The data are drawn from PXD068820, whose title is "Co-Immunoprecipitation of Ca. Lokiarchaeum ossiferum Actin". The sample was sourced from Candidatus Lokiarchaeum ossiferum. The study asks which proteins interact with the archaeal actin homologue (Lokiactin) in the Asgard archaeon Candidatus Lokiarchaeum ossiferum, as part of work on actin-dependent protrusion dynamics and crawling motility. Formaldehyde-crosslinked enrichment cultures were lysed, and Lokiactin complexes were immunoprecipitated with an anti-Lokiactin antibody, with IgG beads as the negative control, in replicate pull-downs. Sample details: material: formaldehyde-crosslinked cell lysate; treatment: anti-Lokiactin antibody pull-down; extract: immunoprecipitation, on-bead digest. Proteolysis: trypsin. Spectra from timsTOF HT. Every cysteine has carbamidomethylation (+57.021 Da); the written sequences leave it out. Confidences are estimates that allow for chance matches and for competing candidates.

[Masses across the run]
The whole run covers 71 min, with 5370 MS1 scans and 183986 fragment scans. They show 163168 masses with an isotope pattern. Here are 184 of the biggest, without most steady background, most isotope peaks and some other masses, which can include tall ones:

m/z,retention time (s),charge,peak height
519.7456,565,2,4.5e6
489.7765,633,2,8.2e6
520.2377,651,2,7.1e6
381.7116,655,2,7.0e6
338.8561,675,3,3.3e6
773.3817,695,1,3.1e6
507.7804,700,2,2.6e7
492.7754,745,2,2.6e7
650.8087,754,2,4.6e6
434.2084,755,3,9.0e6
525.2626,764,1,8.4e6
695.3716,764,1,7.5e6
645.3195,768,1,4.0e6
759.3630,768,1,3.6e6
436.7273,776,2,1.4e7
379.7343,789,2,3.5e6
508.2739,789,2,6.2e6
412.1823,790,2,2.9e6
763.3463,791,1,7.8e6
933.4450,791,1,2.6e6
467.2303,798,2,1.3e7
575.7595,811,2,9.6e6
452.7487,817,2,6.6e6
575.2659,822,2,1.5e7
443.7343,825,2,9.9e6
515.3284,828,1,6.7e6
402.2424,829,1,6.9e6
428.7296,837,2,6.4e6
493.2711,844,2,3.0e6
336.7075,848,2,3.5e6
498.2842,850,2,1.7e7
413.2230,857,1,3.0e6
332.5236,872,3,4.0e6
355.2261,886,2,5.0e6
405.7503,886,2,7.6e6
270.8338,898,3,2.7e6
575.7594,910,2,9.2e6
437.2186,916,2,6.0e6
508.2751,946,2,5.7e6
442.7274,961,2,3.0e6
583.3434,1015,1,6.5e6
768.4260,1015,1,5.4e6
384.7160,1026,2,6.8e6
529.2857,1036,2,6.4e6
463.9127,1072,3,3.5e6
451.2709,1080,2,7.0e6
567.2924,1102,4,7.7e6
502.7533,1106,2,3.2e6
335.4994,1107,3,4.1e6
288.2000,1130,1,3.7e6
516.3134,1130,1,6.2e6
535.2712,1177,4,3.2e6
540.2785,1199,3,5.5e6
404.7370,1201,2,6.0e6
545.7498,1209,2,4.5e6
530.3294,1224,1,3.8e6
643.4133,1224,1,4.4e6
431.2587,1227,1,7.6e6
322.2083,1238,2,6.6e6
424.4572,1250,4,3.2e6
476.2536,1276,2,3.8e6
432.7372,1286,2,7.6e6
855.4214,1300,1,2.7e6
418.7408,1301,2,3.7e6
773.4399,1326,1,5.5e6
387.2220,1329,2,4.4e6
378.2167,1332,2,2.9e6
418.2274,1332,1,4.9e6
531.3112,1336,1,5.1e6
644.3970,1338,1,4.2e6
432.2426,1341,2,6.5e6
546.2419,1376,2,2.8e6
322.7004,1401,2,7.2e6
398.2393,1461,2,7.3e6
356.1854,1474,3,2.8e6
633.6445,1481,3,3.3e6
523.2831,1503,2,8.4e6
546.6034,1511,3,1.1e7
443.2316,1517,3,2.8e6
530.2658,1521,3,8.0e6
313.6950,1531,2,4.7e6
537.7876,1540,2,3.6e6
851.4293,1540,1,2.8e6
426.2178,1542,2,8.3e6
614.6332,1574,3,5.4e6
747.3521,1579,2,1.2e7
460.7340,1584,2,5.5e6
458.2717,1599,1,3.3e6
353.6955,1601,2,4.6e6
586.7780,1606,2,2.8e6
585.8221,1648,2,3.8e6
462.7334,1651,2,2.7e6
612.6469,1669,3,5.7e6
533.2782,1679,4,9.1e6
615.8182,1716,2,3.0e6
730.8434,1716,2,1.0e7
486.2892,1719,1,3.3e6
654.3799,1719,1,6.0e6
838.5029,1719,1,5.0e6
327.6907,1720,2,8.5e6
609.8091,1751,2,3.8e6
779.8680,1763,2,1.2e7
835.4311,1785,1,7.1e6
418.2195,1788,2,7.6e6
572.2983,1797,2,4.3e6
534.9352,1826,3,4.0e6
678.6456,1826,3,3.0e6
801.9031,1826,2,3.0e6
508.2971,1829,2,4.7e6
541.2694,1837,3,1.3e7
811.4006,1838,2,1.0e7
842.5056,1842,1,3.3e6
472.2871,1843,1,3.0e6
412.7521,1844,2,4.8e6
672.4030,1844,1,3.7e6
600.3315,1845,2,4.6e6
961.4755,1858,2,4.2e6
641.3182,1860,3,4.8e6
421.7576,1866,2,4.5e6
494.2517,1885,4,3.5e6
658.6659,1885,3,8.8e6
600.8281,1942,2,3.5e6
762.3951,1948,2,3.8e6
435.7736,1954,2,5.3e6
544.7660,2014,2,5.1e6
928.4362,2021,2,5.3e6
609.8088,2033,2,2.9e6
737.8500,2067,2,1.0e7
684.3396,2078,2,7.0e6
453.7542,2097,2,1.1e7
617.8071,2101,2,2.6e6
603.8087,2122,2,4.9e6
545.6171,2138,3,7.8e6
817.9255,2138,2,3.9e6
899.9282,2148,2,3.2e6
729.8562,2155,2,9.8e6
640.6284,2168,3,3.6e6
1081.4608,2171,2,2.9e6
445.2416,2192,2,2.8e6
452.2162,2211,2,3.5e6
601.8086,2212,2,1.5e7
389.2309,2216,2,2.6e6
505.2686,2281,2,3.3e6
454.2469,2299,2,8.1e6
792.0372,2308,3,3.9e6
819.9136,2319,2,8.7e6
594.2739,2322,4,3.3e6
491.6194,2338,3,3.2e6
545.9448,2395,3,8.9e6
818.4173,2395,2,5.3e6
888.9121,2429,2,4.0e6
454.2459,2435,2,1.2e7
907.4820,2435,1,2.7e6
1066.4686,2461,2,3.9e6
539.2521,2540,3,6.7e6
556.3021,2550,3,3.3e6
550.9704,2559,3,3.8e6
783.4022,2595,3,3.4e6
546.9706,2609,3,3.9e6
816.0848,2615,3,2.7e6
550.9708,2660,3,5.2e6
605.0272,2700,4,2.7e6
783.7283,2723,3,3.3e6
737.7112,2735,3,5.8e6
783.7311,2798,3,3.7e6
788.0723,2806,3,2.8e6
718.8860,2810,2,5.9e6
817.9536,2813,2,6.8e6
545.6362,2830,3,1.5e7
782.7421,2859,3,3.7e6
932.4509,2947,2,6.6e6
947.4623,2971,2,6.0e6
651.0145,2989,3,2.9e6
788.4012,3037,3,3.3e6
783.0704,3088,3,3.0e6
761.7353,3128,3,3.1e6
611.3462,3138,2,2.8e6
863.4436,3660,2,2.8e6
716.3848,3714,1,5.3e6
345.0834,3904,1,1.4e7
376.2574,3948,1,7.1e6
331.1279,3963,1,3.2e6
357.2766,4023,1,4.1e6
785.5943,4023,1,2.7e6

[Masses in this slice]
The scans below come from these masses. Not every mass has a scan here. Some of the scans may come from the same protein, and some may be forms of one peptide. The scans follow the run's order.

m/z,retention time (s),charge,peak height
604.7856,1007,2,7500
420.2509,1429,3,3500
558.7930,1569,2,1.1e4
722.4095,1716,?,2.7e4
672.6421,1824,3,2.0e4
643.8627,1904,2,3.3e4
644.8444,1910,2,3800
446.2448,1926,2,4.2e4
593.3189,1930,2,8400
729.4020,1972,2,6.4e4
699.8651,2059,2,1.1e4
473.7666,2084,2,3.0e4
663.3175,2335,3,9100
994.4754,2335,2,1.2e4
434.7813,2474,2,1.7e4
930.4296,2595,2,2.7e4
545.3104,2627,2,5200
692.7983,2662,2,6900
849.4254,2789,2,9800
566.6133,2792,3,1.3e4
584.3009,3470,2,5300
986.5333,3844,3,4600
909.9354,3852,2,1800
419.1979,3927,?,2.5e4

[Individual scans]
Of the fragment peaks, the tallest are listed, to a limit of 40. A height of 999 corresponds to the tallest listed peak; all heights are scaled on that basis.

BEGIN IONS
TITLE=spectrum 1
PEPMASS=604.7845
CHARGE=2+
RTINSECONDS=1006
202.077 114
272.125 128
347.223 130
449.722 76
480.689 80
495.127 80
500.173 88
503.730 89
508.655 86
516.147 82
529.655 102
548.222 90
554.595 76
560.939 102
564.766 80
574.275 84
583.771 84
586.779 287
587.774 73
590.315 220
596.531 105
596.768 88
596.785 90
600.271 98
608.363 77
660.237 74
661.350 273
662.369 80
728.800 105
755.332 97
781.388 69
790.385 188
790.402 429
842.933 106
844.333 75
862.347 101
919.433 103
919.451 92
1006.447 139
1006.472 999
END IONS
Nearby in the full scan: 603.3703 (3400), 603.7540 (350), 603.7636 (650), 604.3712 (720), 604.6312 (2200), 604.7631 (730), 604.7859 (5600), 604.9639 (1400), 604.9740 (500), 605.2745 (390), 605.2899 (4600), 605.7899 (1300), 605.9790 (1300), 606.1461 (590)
Peak labels: {"b3-H2O": 272.125, "y3": 347.223, "y9²⁺": 503.730, "b5": 548.222, "y5": 590.315, "y6": 661.350, "y7": 790.402, "b8-H2O": 844.333, "b8": 862.347, "y8": 919.433, "y9": 1006.472}
ID: TTSEEANEISK
Conf.: 0.99
Not ruled out: none close
From: Chromosome partition protein Smc (NEF87_002888, A0ABY6HSX0)

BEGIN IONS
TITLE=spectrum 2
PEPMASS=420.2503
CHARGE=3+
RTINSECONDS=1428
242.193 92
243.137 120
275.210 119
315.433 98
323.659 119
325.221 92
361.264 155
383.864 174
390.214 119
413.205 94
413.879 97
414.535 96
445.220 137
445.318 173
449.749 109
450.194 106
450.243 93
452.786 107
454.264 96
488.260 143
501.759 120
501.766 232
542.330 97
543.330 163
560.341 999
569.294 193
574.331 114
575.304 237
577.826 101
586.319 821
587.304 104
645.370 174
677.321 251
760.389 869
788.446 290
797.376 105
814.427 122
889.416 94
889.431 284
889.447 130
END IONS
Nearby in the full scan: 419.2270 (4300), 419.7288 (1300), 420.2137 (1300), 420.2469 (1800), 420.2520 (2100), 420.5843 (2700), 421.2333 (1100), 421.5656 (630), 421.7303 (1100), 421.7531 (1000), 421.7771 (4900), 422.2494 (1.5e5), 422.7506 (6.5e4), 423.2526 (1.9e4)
Peak labels: {"y2": 275.210, "b3-H2O": 325.221, "y4": 445.318, "y8-H2O²⁺": 449.749, "y8-NH3²⁺": 450.243, "b4-NH3": 454.264, "y5-H2O": 542.330, "y5": 560.341, "b5-NH3": 569.294, "b5": 586.319, "y7": 788.446, "b7": 814.427}
ID: KLTQDLDGIKK
Conf.: 0.99
Not ruled out: none close
From: Chromosome partition protein Smc (NEF87_002888, A0ABY6HSX0)

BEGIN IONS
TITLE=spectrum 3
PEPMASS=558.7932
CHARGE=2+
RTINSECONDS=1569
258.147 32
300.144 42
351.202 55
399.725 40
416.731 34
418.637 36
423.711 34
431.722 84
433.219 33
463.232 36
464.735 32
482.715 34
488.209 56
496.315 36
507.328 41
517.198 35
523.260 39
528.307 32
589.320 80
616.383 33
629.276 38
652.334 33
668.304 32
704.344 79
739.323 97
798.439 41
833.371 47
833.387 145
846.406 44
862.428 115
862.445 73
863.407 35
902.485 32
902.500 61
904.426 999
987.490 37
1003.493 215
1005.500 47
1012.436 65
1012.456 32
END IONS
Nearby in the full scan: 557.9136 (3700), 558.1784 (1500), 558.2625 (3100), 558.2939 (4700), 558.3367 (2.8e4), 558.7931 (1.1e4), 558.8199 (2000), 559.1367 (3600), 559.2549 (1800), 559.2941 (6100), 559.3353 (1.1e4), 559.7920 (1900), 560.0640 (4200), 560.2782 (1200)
Peak labels: {"y2-H2O": 258.147, "y5": 589.320, "y6": 704.344, "y7": 833.387, "y8": 904.426, "y9": 1003.493}
ID: IVAEDAEIEK
Conf.: 0.99
Not ruled out: none close
From: Chromosome partition protein Smc (NEF87_002888, A0ABY6HSX0)

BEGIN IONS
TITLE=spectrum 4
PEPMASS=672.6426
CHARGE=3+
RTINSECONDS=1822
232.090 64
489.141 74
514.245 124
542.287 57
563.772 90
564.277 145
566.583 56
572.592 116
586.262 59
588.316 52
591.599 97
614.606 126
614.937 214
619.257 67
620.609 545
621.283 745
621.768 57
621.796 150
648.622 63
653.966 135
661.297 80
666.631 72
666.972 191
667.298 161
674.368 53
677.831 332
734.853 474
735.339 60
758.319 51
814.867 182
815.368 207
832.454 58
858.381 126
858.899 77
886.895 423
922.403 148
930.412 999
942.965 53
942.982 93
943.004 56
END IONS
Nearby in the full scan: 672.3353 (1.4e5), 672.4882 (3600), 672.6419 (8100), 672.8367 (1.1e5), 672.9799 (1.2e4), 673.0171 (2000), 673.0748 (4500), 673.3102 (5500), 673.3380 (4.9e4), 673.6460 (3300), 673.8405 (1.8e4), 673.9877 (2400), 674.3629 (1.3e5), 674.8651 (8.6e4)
Peak labels: none
ID: no reliable match

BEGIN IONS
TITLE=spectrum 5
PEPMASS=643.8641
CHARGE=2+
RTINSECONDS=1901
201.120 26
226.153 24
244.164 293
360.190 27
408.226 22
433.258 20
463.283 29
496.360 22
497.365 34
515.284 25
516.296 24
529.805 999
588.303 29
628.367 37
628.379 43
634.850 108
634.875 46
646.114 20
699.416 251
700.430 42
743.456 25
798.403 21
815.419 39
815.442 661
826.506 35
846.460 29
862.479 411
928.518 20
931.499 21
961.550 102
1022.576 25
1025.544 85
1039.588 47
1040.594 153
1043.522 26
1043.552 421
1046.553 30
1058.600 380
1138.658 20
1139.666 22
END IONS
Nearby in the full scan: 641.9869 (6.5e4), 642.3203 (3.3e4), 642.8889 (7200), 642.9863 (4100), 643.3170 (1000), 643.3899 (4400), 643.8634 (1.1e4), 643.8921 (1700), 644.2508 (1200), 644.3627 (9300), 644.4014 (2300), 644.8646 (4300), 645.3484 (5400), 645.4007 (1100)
Peak labels: {"a2": 201.120, "y2-H2O": 226.153, "y2": 244.164, "int(PVY)": 360.190, "y9²⁺": 529.805, "b5": 588.303, "y5": 628.379, "parent-H2O²⁺": 634.850, "y6": 699.416, "y7": 862.479, "b8": 928.518, "y8": 961.550, "b9-H2O": 1025.544, "y9-H2O": 1040.594, "b9": 1043.552, "y9": 1058.600, "y10-H2O": 1139.666}
ID: EVPVYAIRDPK
Conf.: 0.98
Not ruled out: none close
From: glyceraldehyde-3-phosphate dehydrogenase (NAD(P)(+)) (phosphorylating) (NEF87_004364, A0ABY6HZS9)

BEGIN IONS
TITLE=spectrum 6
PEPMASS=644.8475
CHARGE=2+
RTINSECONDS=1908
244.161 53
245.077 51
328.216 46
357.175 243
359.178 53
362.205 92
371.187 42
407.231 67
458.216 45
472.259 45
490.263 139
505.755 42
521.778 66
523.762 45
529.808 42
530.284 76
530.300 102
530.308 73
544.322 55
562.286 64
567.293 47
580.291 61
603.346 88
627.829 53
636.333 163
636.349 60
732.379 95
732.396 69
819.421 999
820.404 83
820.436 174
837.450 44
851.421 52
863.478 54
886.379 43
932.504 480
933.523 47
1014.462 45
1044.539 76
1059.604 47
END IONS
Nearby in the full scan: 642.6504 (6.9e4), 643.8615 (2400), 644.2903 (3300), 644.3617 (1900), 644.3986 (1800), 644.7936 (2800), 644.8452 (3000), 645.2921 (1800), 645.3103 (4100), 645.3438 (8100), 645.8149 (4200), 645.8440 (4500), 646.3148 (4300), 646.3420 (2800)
Peak labels: {"b3": 357.175, "y3": 362.205, "y4": 490.263, "y9-H2O²⁺": 521.778, "y5": 603.346, "parent-NH3²⁺": 636.333, "y6": 732.396, "y7": 819.421, "y8": 932.504}
ID: LDQLSELQSQK
Conf.: 0.99
Not ruled out: none close
From: Chromosome partition protein Smc (NEF87_002888, A0ABY6HSX0)

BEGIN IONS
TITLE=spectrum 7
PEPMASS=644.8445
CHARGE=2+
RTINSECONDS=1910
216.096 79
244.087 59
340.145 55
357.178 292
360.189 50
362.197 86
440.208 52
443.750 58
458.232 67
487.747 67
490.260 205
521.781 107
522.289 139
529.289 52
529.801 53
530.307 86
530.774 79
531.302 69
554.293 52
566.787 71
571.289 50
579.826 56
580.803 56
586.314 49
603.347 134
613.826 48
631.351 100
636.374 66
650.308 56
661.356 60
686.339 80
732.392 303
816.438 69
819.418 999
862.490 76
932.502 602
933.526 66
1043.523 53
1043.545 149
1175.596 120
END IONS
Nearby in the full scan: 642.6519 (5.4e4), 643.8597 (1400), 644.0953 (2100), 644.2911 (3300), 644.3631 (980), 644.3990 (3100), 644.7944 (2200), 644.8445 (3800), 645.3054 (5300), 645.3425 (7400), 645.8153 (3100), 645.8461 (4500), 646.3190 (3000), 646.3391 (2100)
The same precursor as scan 6 and at about the same time. Shared peaks include scan 6's b3, y3, y4, y5, y6, y7 and y8.
Peak labels: {"b3-NH3": 340.145, "b3": 357.178, "y3": 362.197, "y4": 490.260, "y9-H2O²⁺": 521.781, "y5-NH3": 586.314, "y5": 603.347, "b6": 686.339, "y6": 732.392, "y7": 819.418, "y8": 932.502, "y9-NH3": 1043.545, "y10": 1175.596}
ID: LDQLSELQSQK
Conf.: 0.99
Not ruled out: none close
From: Chromosome partition protein Smc (NEF87_002888, A0ABY6HSX0)

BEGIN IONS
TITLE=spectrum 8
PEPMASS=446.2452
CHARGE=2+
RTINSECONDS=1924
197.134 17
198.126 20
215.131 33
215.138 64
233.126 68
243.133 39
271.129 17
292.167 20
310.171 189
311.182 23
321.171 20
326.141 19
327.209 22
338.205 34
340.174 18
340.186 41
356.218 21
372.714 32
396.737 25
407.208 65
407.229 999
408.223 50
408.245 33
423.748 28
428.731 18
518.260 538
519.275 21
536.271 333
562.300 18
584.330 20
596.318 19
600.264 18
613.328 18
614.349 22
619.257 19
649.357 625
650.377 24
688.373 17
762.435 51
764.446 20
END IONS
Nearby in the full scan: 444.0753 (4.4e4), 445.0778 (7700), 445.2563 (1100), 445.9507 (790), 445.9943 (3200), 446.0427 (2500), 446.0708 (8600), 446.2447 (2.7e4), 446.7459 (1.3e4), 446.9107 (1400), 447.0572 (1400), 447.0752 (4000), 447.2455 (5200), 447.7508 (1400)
Peak labels: {"a2": 215.138, "b2": 243.133, "y2-H2O": 292.167, "y2": 310.171, "b3-H2O": 338.205, "int(IEP)": 340.186, "b3": 356.218, "y6-H2O²⁺": 372.714, "y3": 407.229, "y4-H2O": 518.260, "y4": 536.271, "y5": 649.357, "y6": 762.435}
ID: ELIEPYK
Conf.: 0.70
Not ruled out: none close

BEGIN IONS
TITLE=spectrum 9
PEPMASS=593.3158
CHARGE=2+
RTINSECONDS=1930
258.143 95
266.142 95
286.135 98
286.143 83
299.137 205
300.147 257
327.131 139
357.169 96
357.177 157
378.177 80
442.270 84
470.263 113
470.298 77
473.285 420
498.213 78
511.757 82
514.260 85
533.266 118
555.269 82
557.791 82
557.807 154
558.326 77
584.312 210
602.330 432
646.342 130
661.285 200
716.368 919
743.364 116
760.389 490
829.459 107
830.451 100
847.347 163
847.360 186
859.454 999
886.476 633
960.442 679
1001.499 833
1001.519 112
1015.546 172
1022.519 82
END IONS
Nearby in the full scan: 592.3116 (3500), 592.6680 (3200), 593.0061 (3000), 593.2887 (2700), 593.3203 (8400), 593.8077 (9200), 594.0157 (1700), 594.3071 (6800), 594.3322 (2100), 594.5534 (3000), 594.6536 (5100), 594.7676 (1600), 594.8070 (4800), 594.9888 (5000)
Peak labels: {"b4": 357.177, "a5": 442.270, "b5": 470.263, "y4": 473.285, "y10²⁺": 557.791, "b6": 584.312, "y5": 602.330, "y6": 716.368, "y7": 829.459, "y8": 886.476, "y9": 1001.499}
ID: ALDGLNEGIQR
Conf.: 0.99
Not ruled out: none close
From: Chromosome partition protein Smc (NEF87_002888, A0ABY6HSX0)

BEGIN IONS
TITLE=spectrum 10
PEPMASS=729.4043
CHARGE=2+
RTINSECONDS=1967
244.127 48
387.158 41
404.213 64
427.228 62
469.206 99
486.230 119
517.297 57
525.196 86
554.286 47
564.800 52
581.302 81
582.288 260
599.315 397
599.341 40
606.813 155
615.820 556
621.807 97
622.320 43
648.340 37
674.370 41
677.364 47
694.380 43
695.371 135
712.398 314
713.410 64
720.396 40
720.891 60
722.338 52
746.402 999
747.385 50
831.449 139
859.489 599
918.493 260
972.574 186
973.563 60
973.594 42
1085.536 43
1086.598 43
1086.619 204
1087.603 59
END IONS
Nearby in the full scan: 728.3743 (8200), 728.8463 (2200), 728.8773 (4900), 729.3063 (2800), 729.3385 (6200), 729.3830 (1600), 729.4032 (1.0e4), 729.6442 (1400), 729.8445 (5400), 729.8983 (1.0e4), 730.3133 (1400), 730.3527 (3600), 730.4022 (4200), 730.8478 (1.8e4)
Peak labels: {"b3": 244.127, "int(AQNI)": 427.228, "b5-NH3": 469.206, "b5": 486.230, "b6-H2O": 581.302, "b6-NH3": 582.288, "b6": 599.315, "b7-NH3": 695.371, "b7": 712.398, "parent-H2O²⁺": 720.396, "parent-NH3²⁺": 720.891, "y8": 746.402, "y9": 859.489, "y10": 972.574, "y11": 1086.619}
ID: TAAQNIIPTTTGAAK
Conf.: 0.90
Not ruled out: none close
From: glyceraldehyde-3-phosphate dehydrogenase (NAD(P)(+)) (phosphorylating) (NEF87_004364, A0ABY6HZS9)

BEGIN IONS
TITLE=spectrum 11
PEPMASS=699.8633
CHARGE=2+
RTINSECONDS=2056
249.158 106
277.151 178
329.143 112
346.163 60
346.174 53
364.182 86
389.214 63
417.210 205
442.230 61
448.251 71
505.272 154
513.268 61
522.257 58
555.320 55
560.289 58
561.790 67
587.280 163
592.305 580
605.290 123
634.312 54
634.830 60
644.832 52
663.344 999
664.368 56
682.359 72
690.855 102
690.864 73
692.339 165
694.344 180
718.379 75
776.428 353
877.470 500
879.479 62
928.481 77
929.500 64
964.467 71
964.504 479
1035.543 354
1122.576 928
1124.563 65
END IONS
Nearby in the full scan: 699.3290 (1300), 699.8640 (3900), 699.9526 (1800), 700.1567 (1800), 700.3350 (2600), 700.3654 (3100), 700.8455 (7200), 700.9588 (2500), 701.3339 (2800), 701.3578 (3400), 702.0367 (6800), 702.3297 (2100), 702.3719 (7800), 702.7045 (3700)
Peak labels: {"a2": 249.158, "b2": 277.151, "b3-H2O": 346.174, "b3": 364.182, "b4-H2O": 417.210, "y4": 448.251, "y5": 505.272, "b5": 522.257, "y12²⁺": 561.790, "y6": 592.305, "b6-H2O": 605.290, "y13-H2O²⁺": 634.312, "y7": 663.344, "parent-H2O²⁺": 690.864, "b7-H2O": 718.379, "y8": 776.428, "y9": 877.470, "y10": 964.504, "y11": 1035.543, "y12": 1122.576}
ID: IYSASTLASGVSSR
Conf.: 0.99
Not ruled out: none close

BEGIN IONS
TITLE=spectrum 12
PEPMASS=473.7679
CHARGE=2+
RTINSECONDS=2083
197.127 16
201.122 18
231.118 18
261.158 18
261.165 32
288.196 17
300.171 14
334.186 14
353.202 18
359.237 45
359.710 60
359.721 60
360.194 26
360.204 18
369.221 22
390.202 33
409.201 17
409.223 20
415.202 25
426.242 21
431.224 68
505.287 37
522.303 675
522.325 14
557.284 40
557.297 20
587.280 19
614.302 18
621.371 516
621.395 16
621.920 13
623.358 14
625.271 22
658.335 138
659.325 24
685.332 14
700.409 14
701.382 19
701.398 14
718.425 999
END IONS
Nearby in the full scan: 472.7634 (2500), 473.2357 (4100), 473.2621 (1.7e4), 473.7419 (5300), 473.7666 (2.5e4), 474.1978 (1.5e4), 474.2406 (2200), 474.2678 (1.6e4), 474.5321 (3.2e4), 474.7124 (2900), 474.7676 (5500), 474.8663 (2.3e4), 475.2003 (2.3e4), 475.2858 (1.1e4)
Peak labels: {"int(VP)": 197.127, "a2": 201.122, "y3": 359.237, "int(PVY)": 360.194, "y4": 522.303, "y5": 621.371, "y6-NH3": 701.398, "y6": 718.425}
ID: EVPVYAIR
Conf.: 0.98
Not ruled out: none close
From: glyceraldehyde-3-phosphate dehydrogenase (NAD(P)(+)) (phosphorylating) (NEF87_004364, A0ABY6HZS9)

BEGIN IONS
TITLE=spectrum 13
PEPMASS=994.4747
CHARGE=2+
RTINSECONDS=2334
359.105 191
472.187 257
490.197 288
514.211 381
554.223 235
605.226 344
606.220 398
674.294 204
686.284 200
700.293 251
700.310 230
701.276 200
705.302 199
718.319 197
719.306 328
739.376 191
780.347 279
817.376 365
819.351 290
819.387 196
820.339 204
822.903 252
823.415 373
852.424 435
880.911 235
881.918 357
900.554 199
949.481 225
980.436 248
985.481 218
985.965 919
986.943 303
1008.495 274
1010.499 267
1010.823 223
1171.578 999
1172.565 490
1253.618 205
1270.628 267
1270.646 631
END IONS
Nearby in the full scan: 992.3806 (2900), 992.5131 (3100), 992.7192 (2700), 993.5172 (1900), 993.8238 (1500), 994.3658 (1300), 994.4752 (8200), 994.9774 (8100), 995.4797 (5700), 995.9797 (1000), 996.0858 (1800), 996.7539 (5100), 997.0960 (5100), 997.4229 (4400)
Peak labels: {"int(IDCT)": 490.197, "b5": 605.226, "b6-H2O": 700.293, "b6": 718.319, "b7": 817.376, "y14²⁺": 822.903, "y7": 852.424, "b8": 980.436, "parent-H2O²⁺": 985.481, "parent-NH3²⁺": 985.965, "y9": 1008.495, "y10": 1171.578, "y11-NH3": 1253.618, "y11": 1270.646}
ID: DIDCTIVYGVNNDAYKK
Conf.: 0.90
Not ruled out: none close
From: glyceraldehyde-3-phosphate dehydrogenase (NAD(P)(+)) (phosphorylating) (NEF87_004364, A0ABY6HZS9)

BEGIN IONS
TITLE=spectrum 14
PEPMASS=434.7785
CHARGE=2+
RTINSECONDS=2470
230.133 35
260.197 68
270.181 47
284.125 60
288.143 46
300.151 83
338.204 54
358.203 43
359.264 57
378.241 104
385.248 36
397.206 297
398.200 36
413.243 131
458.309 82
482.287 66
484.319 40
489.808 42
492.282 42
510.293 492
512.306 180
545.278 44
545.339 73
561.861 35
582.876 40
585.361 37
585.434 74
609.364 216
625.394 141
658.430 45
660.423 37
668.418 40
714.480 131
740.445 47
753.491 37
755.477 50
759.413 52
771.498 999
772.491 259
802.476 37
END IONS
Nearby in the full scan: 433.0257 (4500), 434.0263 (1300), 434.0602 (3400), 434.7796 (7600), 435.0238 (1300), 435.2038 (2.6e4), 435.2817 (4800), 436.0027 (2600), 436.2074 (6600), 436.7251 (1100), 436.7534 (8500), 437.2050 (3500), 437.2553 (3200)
Peak labels: {"y2": 260.197, "b3": 284.125, "y3": 359.264, "b4": 397.206, "b5-H2O": 492.282, "b5": 510.293, "y5": 585.434, "b6": 609.364, "y6": 714.480, "y7-H2O": 753.491, "y7": 771.498}
ID: PGELLVLK
Conf.: 0.99
Not ruled out: none close
From: Carbonic anhydrase (NEF87_002753, A0ABY6HSI0)

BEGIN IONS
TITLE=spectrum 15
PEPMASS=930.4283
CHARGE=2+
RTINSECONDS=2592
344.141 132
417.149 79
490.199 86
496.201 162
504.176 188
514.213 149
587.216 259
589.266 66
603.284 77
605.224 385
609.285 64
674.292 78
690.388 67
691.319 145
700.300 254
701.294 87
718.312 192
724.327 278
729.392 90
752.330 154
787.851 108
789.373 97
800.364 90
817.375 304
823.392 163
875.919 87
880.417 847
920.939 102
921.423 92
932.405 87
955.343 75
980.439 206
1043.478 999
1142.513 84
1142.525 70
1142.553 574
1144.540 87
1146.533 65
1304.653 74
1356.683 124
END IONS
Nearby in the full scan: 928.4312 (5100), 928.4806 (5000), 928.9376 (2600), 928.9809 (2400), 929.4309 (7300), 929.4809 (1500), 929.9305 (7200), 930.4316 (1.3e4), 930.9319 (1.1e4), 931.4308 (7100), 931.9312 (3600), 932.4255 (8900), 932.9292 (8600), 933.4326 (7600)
Relative to scan 13, the neutral mass is about 128.09 Da lighter. Recurring here: scan 13's b5, b6, b7 and b8. Shifted by that mass: scan 13's y7 to 724.327 (y6 here), y9 to 880.417 (y8 here), y10 to 1043.478 (y9 here), y11 to 1142.553 (y10 here).
Peak labels: {"b3": 344.141, "int(IDCT)": 490.199, "b4": 504.176, "b5-H2O": 587.216, "b5": 605.224, "b6-H2O": 700.300, "b6": 718.312, "y6": 724.327, "b7": 817.375, "y7": 823.392, "y8": 880.417, "parent-H2O²⁺": 921.423, "b8": 980.439, "y9": 1043.478, "y10": 1142.553, "y12": 1356.683}
ID: DIDCTIVYGVNNDAYK
Conf.: 0.99
Not ruled out: none close
From: glyceraldehyde-3-phosphate dehydrogenase (NAD(P)(+)) (phosphorylating) (NEF87_004364, A0ABY6HZS9)

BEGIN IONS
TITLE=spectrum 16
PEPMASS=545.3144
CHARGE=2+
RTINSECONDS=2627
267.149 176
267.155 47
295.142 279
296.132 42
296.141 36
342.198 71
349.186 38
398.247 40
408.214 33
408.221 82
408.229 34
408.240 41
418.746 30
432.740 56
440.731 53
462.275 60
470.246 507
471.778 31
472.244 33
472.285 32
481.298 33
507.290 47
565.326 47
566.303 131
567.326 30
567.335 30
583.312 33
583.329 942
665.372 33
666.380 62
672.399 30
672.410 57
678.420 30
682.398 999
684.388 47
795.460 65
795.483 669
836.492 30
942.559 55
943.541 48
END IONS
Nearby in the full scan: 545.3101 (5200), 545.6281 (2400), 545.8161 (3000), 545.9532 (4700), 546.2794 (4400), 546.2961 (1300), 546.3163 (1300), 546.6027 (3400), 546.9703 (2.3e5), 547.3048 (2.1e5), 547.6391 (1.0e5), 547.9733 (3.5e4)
Peak labels: {"a2": 267.149, "b2": 295.142, "int(GHT)": 296.132, "y7²⁺": 398.247, "b3": 408.229, "y4": 470.246, "y8²⁺": 471.778, "b4": 507.290, "y5-H2O": 565.326, "y5-NH3": 566.303, "y5": 583.329, "y6-NH3": 665.372, "y6": 682.398, "y7": 795.483, "y8": 942.559}
ID: FFIVLGHTR
Conf.: 0.99
Not ruled out: none close
From: Carbonic anhydrase (NEF87_002753, A0ABY6HSI0)

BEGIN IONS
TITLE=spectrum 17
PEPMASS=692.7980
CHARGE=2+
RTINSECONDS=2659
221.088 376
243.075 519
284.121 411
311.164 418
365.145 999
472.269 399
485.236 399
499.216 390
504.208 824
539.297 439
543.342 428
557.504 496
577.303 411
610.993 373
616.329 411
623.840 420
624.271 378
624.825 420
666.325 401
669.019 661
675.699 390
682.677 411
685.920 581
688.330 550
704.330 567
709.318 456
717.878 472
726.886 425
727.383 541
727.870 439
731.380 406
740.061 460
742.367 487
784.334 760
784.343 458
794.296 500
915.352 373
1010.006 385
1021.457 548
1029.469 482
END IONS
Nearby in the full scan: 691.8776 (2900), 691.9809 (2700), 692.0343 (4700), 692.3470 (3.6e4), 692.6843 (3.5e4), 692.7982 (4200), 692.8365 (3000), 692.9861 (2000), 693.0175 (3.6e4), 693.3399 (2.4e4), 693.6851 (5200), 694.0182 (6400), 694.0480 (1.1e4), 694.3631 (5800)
Peak labels: {"y6": 784.334, "y7": 915.352}
ID: NAGNLMTDDMFR
Conf.: 0.60
Not ruled out: none close
From: Carbonic anhydrase (NEF87_002753, A0ABY6HSI0), if the peptide is right

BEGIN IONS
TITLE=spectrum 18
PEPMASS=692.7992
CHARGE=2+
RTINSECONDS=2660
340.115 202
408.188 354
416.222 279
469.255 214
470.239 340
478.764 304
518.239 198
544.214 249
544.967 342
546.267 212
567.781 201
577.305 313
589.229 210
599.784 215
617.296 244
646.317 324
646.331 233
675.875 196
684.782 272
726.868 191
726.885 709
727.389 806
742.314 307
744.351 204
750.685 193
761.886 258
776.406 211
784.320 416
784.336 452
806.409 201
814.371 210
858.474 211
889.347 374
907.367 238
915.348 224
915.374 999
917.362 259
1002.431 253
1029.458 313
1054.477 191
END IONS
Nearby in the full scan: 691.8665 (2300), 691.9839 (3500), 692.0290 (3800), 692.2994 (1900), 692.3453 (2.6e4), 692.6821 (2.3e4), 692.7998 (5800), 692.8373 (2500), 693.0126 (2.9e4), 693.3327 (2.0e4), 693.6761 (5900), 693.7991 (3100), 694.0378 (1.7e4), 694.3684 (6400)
Peak labels: {"b5": 470.239, "y6": 784.336, "b9-NH3": 915.348, "y7": 915.374}
ID: NAGNLMTDDMFR
Conf.: 0.60
Not ruled out: none close
From: Carbonic anhydrase (NEF87_002753, A0ABY6HSI0), if the peptide is right

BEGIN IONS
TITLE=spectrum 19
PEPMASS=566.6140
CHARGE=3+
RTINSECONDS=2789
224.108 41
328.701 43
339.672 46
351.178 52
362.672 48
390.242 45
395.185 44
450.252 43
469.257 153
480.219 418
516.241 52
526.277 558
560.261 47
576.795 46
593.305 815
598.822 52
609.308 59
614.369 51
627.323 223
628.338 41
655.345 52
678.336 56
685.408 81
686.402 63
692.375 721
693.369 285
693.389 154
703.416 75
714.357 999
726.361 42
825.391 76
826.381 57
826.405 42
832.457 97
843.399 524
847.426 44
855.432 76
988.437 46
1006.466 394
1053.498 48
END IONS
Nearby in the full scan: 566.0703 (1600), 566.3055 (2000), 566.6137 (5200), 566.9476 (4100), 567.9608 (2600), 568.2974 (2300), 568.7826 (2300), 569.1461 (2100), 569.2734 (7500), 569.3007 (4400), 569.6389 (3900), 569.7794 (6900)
Peak labels: {"b3": 351.178, "y3": 469.257, "b4": 480.219, "y4": 526.277, "b5": 593.305, "y5-H2O": 609.308, "y5": 627.323, "b6": 692.375, "y6": 714.357, "y7-H2O": 825.391, "y7-NH3": 826.381, "y7": 843.399, "b7": 855.432, "y8": 1006.466, "b9-H2O": 1053.498}
ID: HNVEIVYESTGFFR
Conf.: 0.99
Not ruled out: none close
From: glyceraldehyde-3-phosphate dehydrogenase (NAD(P)(+)) (phosphorylating) (NEF87_004364, A0ABY6HZS9)

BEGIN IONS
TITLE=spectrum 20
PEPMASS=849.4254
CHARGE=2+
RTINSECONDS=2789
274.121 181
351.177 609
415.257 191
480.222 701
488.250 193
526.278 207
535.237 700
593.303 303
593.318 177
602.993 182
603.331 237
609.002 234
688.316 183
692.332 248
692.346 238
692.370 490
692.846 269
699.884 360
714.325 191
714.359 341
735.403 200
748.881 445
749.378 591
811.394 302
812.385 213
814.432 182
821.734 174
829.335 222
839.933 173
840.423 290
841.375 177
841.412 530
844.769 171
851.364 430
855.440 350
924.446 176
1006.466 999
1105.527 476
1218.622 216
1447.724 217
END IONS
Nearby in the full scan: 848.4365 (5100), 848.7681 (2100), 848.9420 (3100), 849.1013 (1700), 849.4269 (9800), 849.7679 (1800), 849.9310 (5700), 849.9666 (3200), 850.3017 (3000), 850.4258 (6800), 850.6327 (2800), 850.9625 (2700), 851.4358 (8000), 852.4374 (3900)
The same neutral mass as scan 19, at another charge and at about the same time. Shared peaks include scan 19's b3, b4, b5, b6, b7, y4, y6 and y8.
Peak labels: {"b3": 351.177, "b4": 480.222, "y4": 526.278, "b5": 593.303, "b6": 692.370, "y6": 714.359, "parent-H2O²⁺": 840.423, "b7": 855.440, "y8": 1006.466, "y9": 1105.527, "y10": 1218.622}
ID: HNVEIVYESTGFFR
Conf.: 0.99
Not ruled out: none close
From: glyceraldehyde-3-phosphate dehydrogenase (NAD(P)(+)) (phosphorylating) (NEF87_004364, A0ABY6HZS9)

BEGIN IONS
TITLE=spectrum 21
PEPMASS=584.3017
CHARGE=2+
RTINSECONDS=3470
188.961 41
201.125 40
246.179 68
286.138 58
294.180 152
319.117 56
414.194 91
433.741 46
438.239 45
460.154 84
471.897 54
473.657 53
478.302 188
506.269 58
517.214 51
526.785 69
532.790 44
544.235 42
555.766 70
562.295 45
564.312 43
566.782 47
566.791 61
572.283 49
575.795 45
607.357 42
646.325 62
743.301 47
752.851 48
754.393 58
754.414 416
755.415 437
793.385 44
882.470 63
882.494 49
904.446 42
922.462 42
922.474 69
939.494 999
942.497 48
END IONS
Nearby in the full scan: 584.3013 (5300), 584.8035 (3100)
Peak labels: {"a2": 201.125, "b3": 286.138, "y2": 294.180, "b4": 414.194, "y4": 478.302, "y9²⁺": 526.785, "b5-NH3": 544.235, "parent-NH3²⁺": 575.795, "y6": 754.414, "y7": 882.470, "y8-NH3": 922.462, "y8": 939.494}
ID: DLGQFEAIFK
Conf.: 0.98
Not ruled out: none close
From: Chromosome partition protein Smc (NEF87_002888, A0ABY6HSX0)

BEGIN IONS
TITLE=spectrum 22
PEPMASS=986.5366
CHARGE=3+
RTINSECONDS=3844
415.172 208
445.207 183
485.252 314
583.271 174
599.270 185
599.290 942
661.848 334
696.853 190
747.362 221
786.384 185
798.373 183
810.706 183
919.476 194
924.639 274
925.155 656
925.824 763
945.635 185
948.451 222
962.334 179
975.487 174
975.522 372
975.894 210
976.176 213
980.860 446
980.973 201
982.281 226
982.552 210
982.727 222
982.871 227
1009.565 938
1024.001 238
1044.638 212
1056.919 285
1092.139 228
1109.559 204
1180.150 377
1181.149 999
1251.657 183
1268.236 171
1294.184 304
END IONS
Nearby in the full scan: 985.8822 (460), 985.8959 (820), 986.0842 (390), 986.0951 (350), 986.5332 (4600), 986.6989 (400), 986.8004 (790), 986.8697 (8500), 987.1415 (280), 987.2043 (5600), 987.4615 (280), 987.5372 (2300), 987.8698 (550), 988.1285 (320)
Peak labels: {"int(WNN)": 415.172, "b4": 485.252, "b5": 599.290, "y25³⁺": 925.155, "parent-NH3³⁺": 980.860, "y9": 1009.565, "y22²⁺": 1180.150, "y24²⁺": 1294.184}
ID: LAWNNPNVEIVAINDLTAPETTAHLLK
Conf.: 0.60
Not ruled out: none close
From: glyceraldehyde-3-phosphate dehydrogenase (NAD(P)(+)) (phosphorylating) (NEF87_004364, A0ABY6HZS9), if the peptide is right

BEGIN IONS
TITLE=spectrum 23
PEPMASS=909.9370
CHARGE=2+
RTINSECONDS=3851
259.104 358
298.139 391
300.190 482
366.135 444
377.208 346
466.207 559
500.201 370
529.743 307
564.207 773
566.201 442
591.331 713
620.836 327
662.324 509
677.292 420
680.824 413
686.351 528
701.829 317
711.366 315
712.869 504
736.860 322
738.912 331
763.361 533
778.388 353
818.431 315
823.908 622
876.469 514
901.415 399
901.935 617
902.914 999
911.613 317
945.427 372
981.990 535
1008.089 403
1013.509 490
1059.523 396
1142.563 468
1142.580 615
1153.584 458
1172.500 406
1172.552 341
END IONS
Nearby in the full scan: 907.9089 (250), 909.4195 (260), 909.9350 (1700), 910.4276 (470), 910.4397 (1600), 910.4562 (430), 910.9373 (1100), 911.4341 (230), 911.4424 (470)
Peak labels: {"y3": 377.208, "b4": 564.207, "y5": 591.331, "b5": 677.292, "b13-H2O²⁺": 763.361, "y8": 876.469, "parent-NH3²⁺": 901.415, "y9": 1013.509, "y10": 1142.563}
ID: (+42.01)-MFENIEHVADTITEK
Conf.: 0.90
Not ruled out: none close
From: Carbonic anhydrase (NEF87_002753, A0ABY6HSI0)

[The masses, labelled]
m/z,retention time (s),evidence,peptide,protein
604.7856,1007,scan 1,TTSEEANEISK,Chromosome partition protein Smc (A0ABY6HSX0)
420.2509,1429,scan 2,KLTQDLDGIKK,Chromosome partition protein Smc (A0ABY6HSX0)
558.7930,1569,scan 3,IVAEDAEIEK,Chromosome partition protein Smc (A0ABY6HSX0)
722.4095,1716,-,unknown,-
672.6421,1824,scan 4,unknown,-
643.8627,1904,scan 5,EVPVYAIRDPK,glyceraldehyde-3-phosphate dehydrogenase (NAD(P)(+)) (phosphorylating) (A0ABY6HZS9)
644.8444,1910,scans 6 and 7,LDQLSELQSQK,Chromosome partition protein Smc (A0ABY6HSX0)
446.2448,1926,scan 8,ELIEPYK (uncertain),-
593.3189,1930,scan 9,ALDGLNEGIQR,Chromosome partition protein Smc (A0ABY6HSX0)
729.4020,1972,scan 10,TAAQNIIPTTTGAAK,glyceraldehyde-3-phosphate dehydrogenase (NAD(P)(+)) (phosphorylating) (A0ABY6HZS9)
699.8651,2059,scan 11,IYSASTLASGVSSR,-
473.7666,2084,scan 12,EVPVYAIR,glyceraldehyde-3-phosphate dehydrogenase (NAD(P)(+)) (phosphorylating) (A0ABY6HZS9)
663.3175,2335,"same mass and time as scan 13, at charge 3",DIDCTIVYGVNNDAYKK,glyceraldehyde-3-phosphate dehydrogenase (NAD(P)(+)) (phosphorylating) (A0ABY6HZS9)
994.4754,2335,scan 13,DIDCTIVYGVNNDAYKK,glyceraldehyde-3-phosphate dehydrogenase (NAD(P)(+)) (phosphorylating) (A0ABY6HZS9)
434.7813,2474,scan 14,PGELLVLK,Carbonic anhydrase (A0ABY6HSI0)
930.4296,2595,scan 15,DIDCTIVYGVNNDAYK,glyceraldehyde-3-phosphate dehydrogenase (NAD(P)(+)) (phosphorylating) (A0ABY6HZS9)
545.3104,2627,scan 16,FFIVLGHTR,Carbonic anhydrase (A0ABY6HSI0)
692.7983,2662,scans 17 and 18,NAGNLMTDDMFR (uncertain),"Carbonic anhydrase (A0ABY6HSI0), if the peptide is right"
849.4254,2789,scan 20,HNVEIVYESTGFFR,glyceraldehyde-3-phosphate dehydrogenase (NAD(P)(+)) (phosphorylating) (A0ABY6HZS9)
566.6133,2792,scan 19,HNVEIVYESTGFFR,glyceraldehyde-3-phosphate dehydrogenase (NAD(P)(+)) (phosphorylating) (A0ABY6HZS9)
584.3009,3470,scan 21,DLGQFEAIFK,Chromosome partition protein Smc (A0ABY6HSX0)
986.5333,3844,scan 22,LAWNNPNVEIVAINDLTAPETTAHLLK (uncertain),"glyceraldehyde-3-phosphate dehydrogenase (NAD(P)(+)) (phosphorylating) (A0ABY6HZS9), if the peptide is right"
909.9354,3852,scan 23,(+42.01)-MFENIEHVADTITEK,Carbonic anhydrase (A0ABY6HSI0)
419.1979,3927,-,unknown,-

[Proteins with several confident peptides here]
- Scans 1, 2, 3, 6, 7, 9 and 21: 6 peptides of Chromosome partition protein Smc (NEF87_002888, A0ABY6HSX0). These scans cover residues 200-209, 458-468, 834-844, 914-924, 1092-1101 and 1186-1196 of its 1505 residues.
- Scans 5, 10, 12, 13, 15, 19 and 20: 6 peptides of glyceraldehyde-3-phosphate dehydrogenase (NAD(P)(+)) (phosphorylating) (NEF87_004364, A0ABY6HZS9). These scans cover residues 71-81, 88-101, 127-143 and 202-216 of its 332 residues. Scan 22 may belong here too.
- Scans 14, 16 and 23: 3 peptides of Carbonic anhydrase (NEF87_002753, A0ABY6HSI0). These scans cover residues 1-15, 64-71 and 96-104 of its 193 residues. Scans 17 and 18 may belong here too.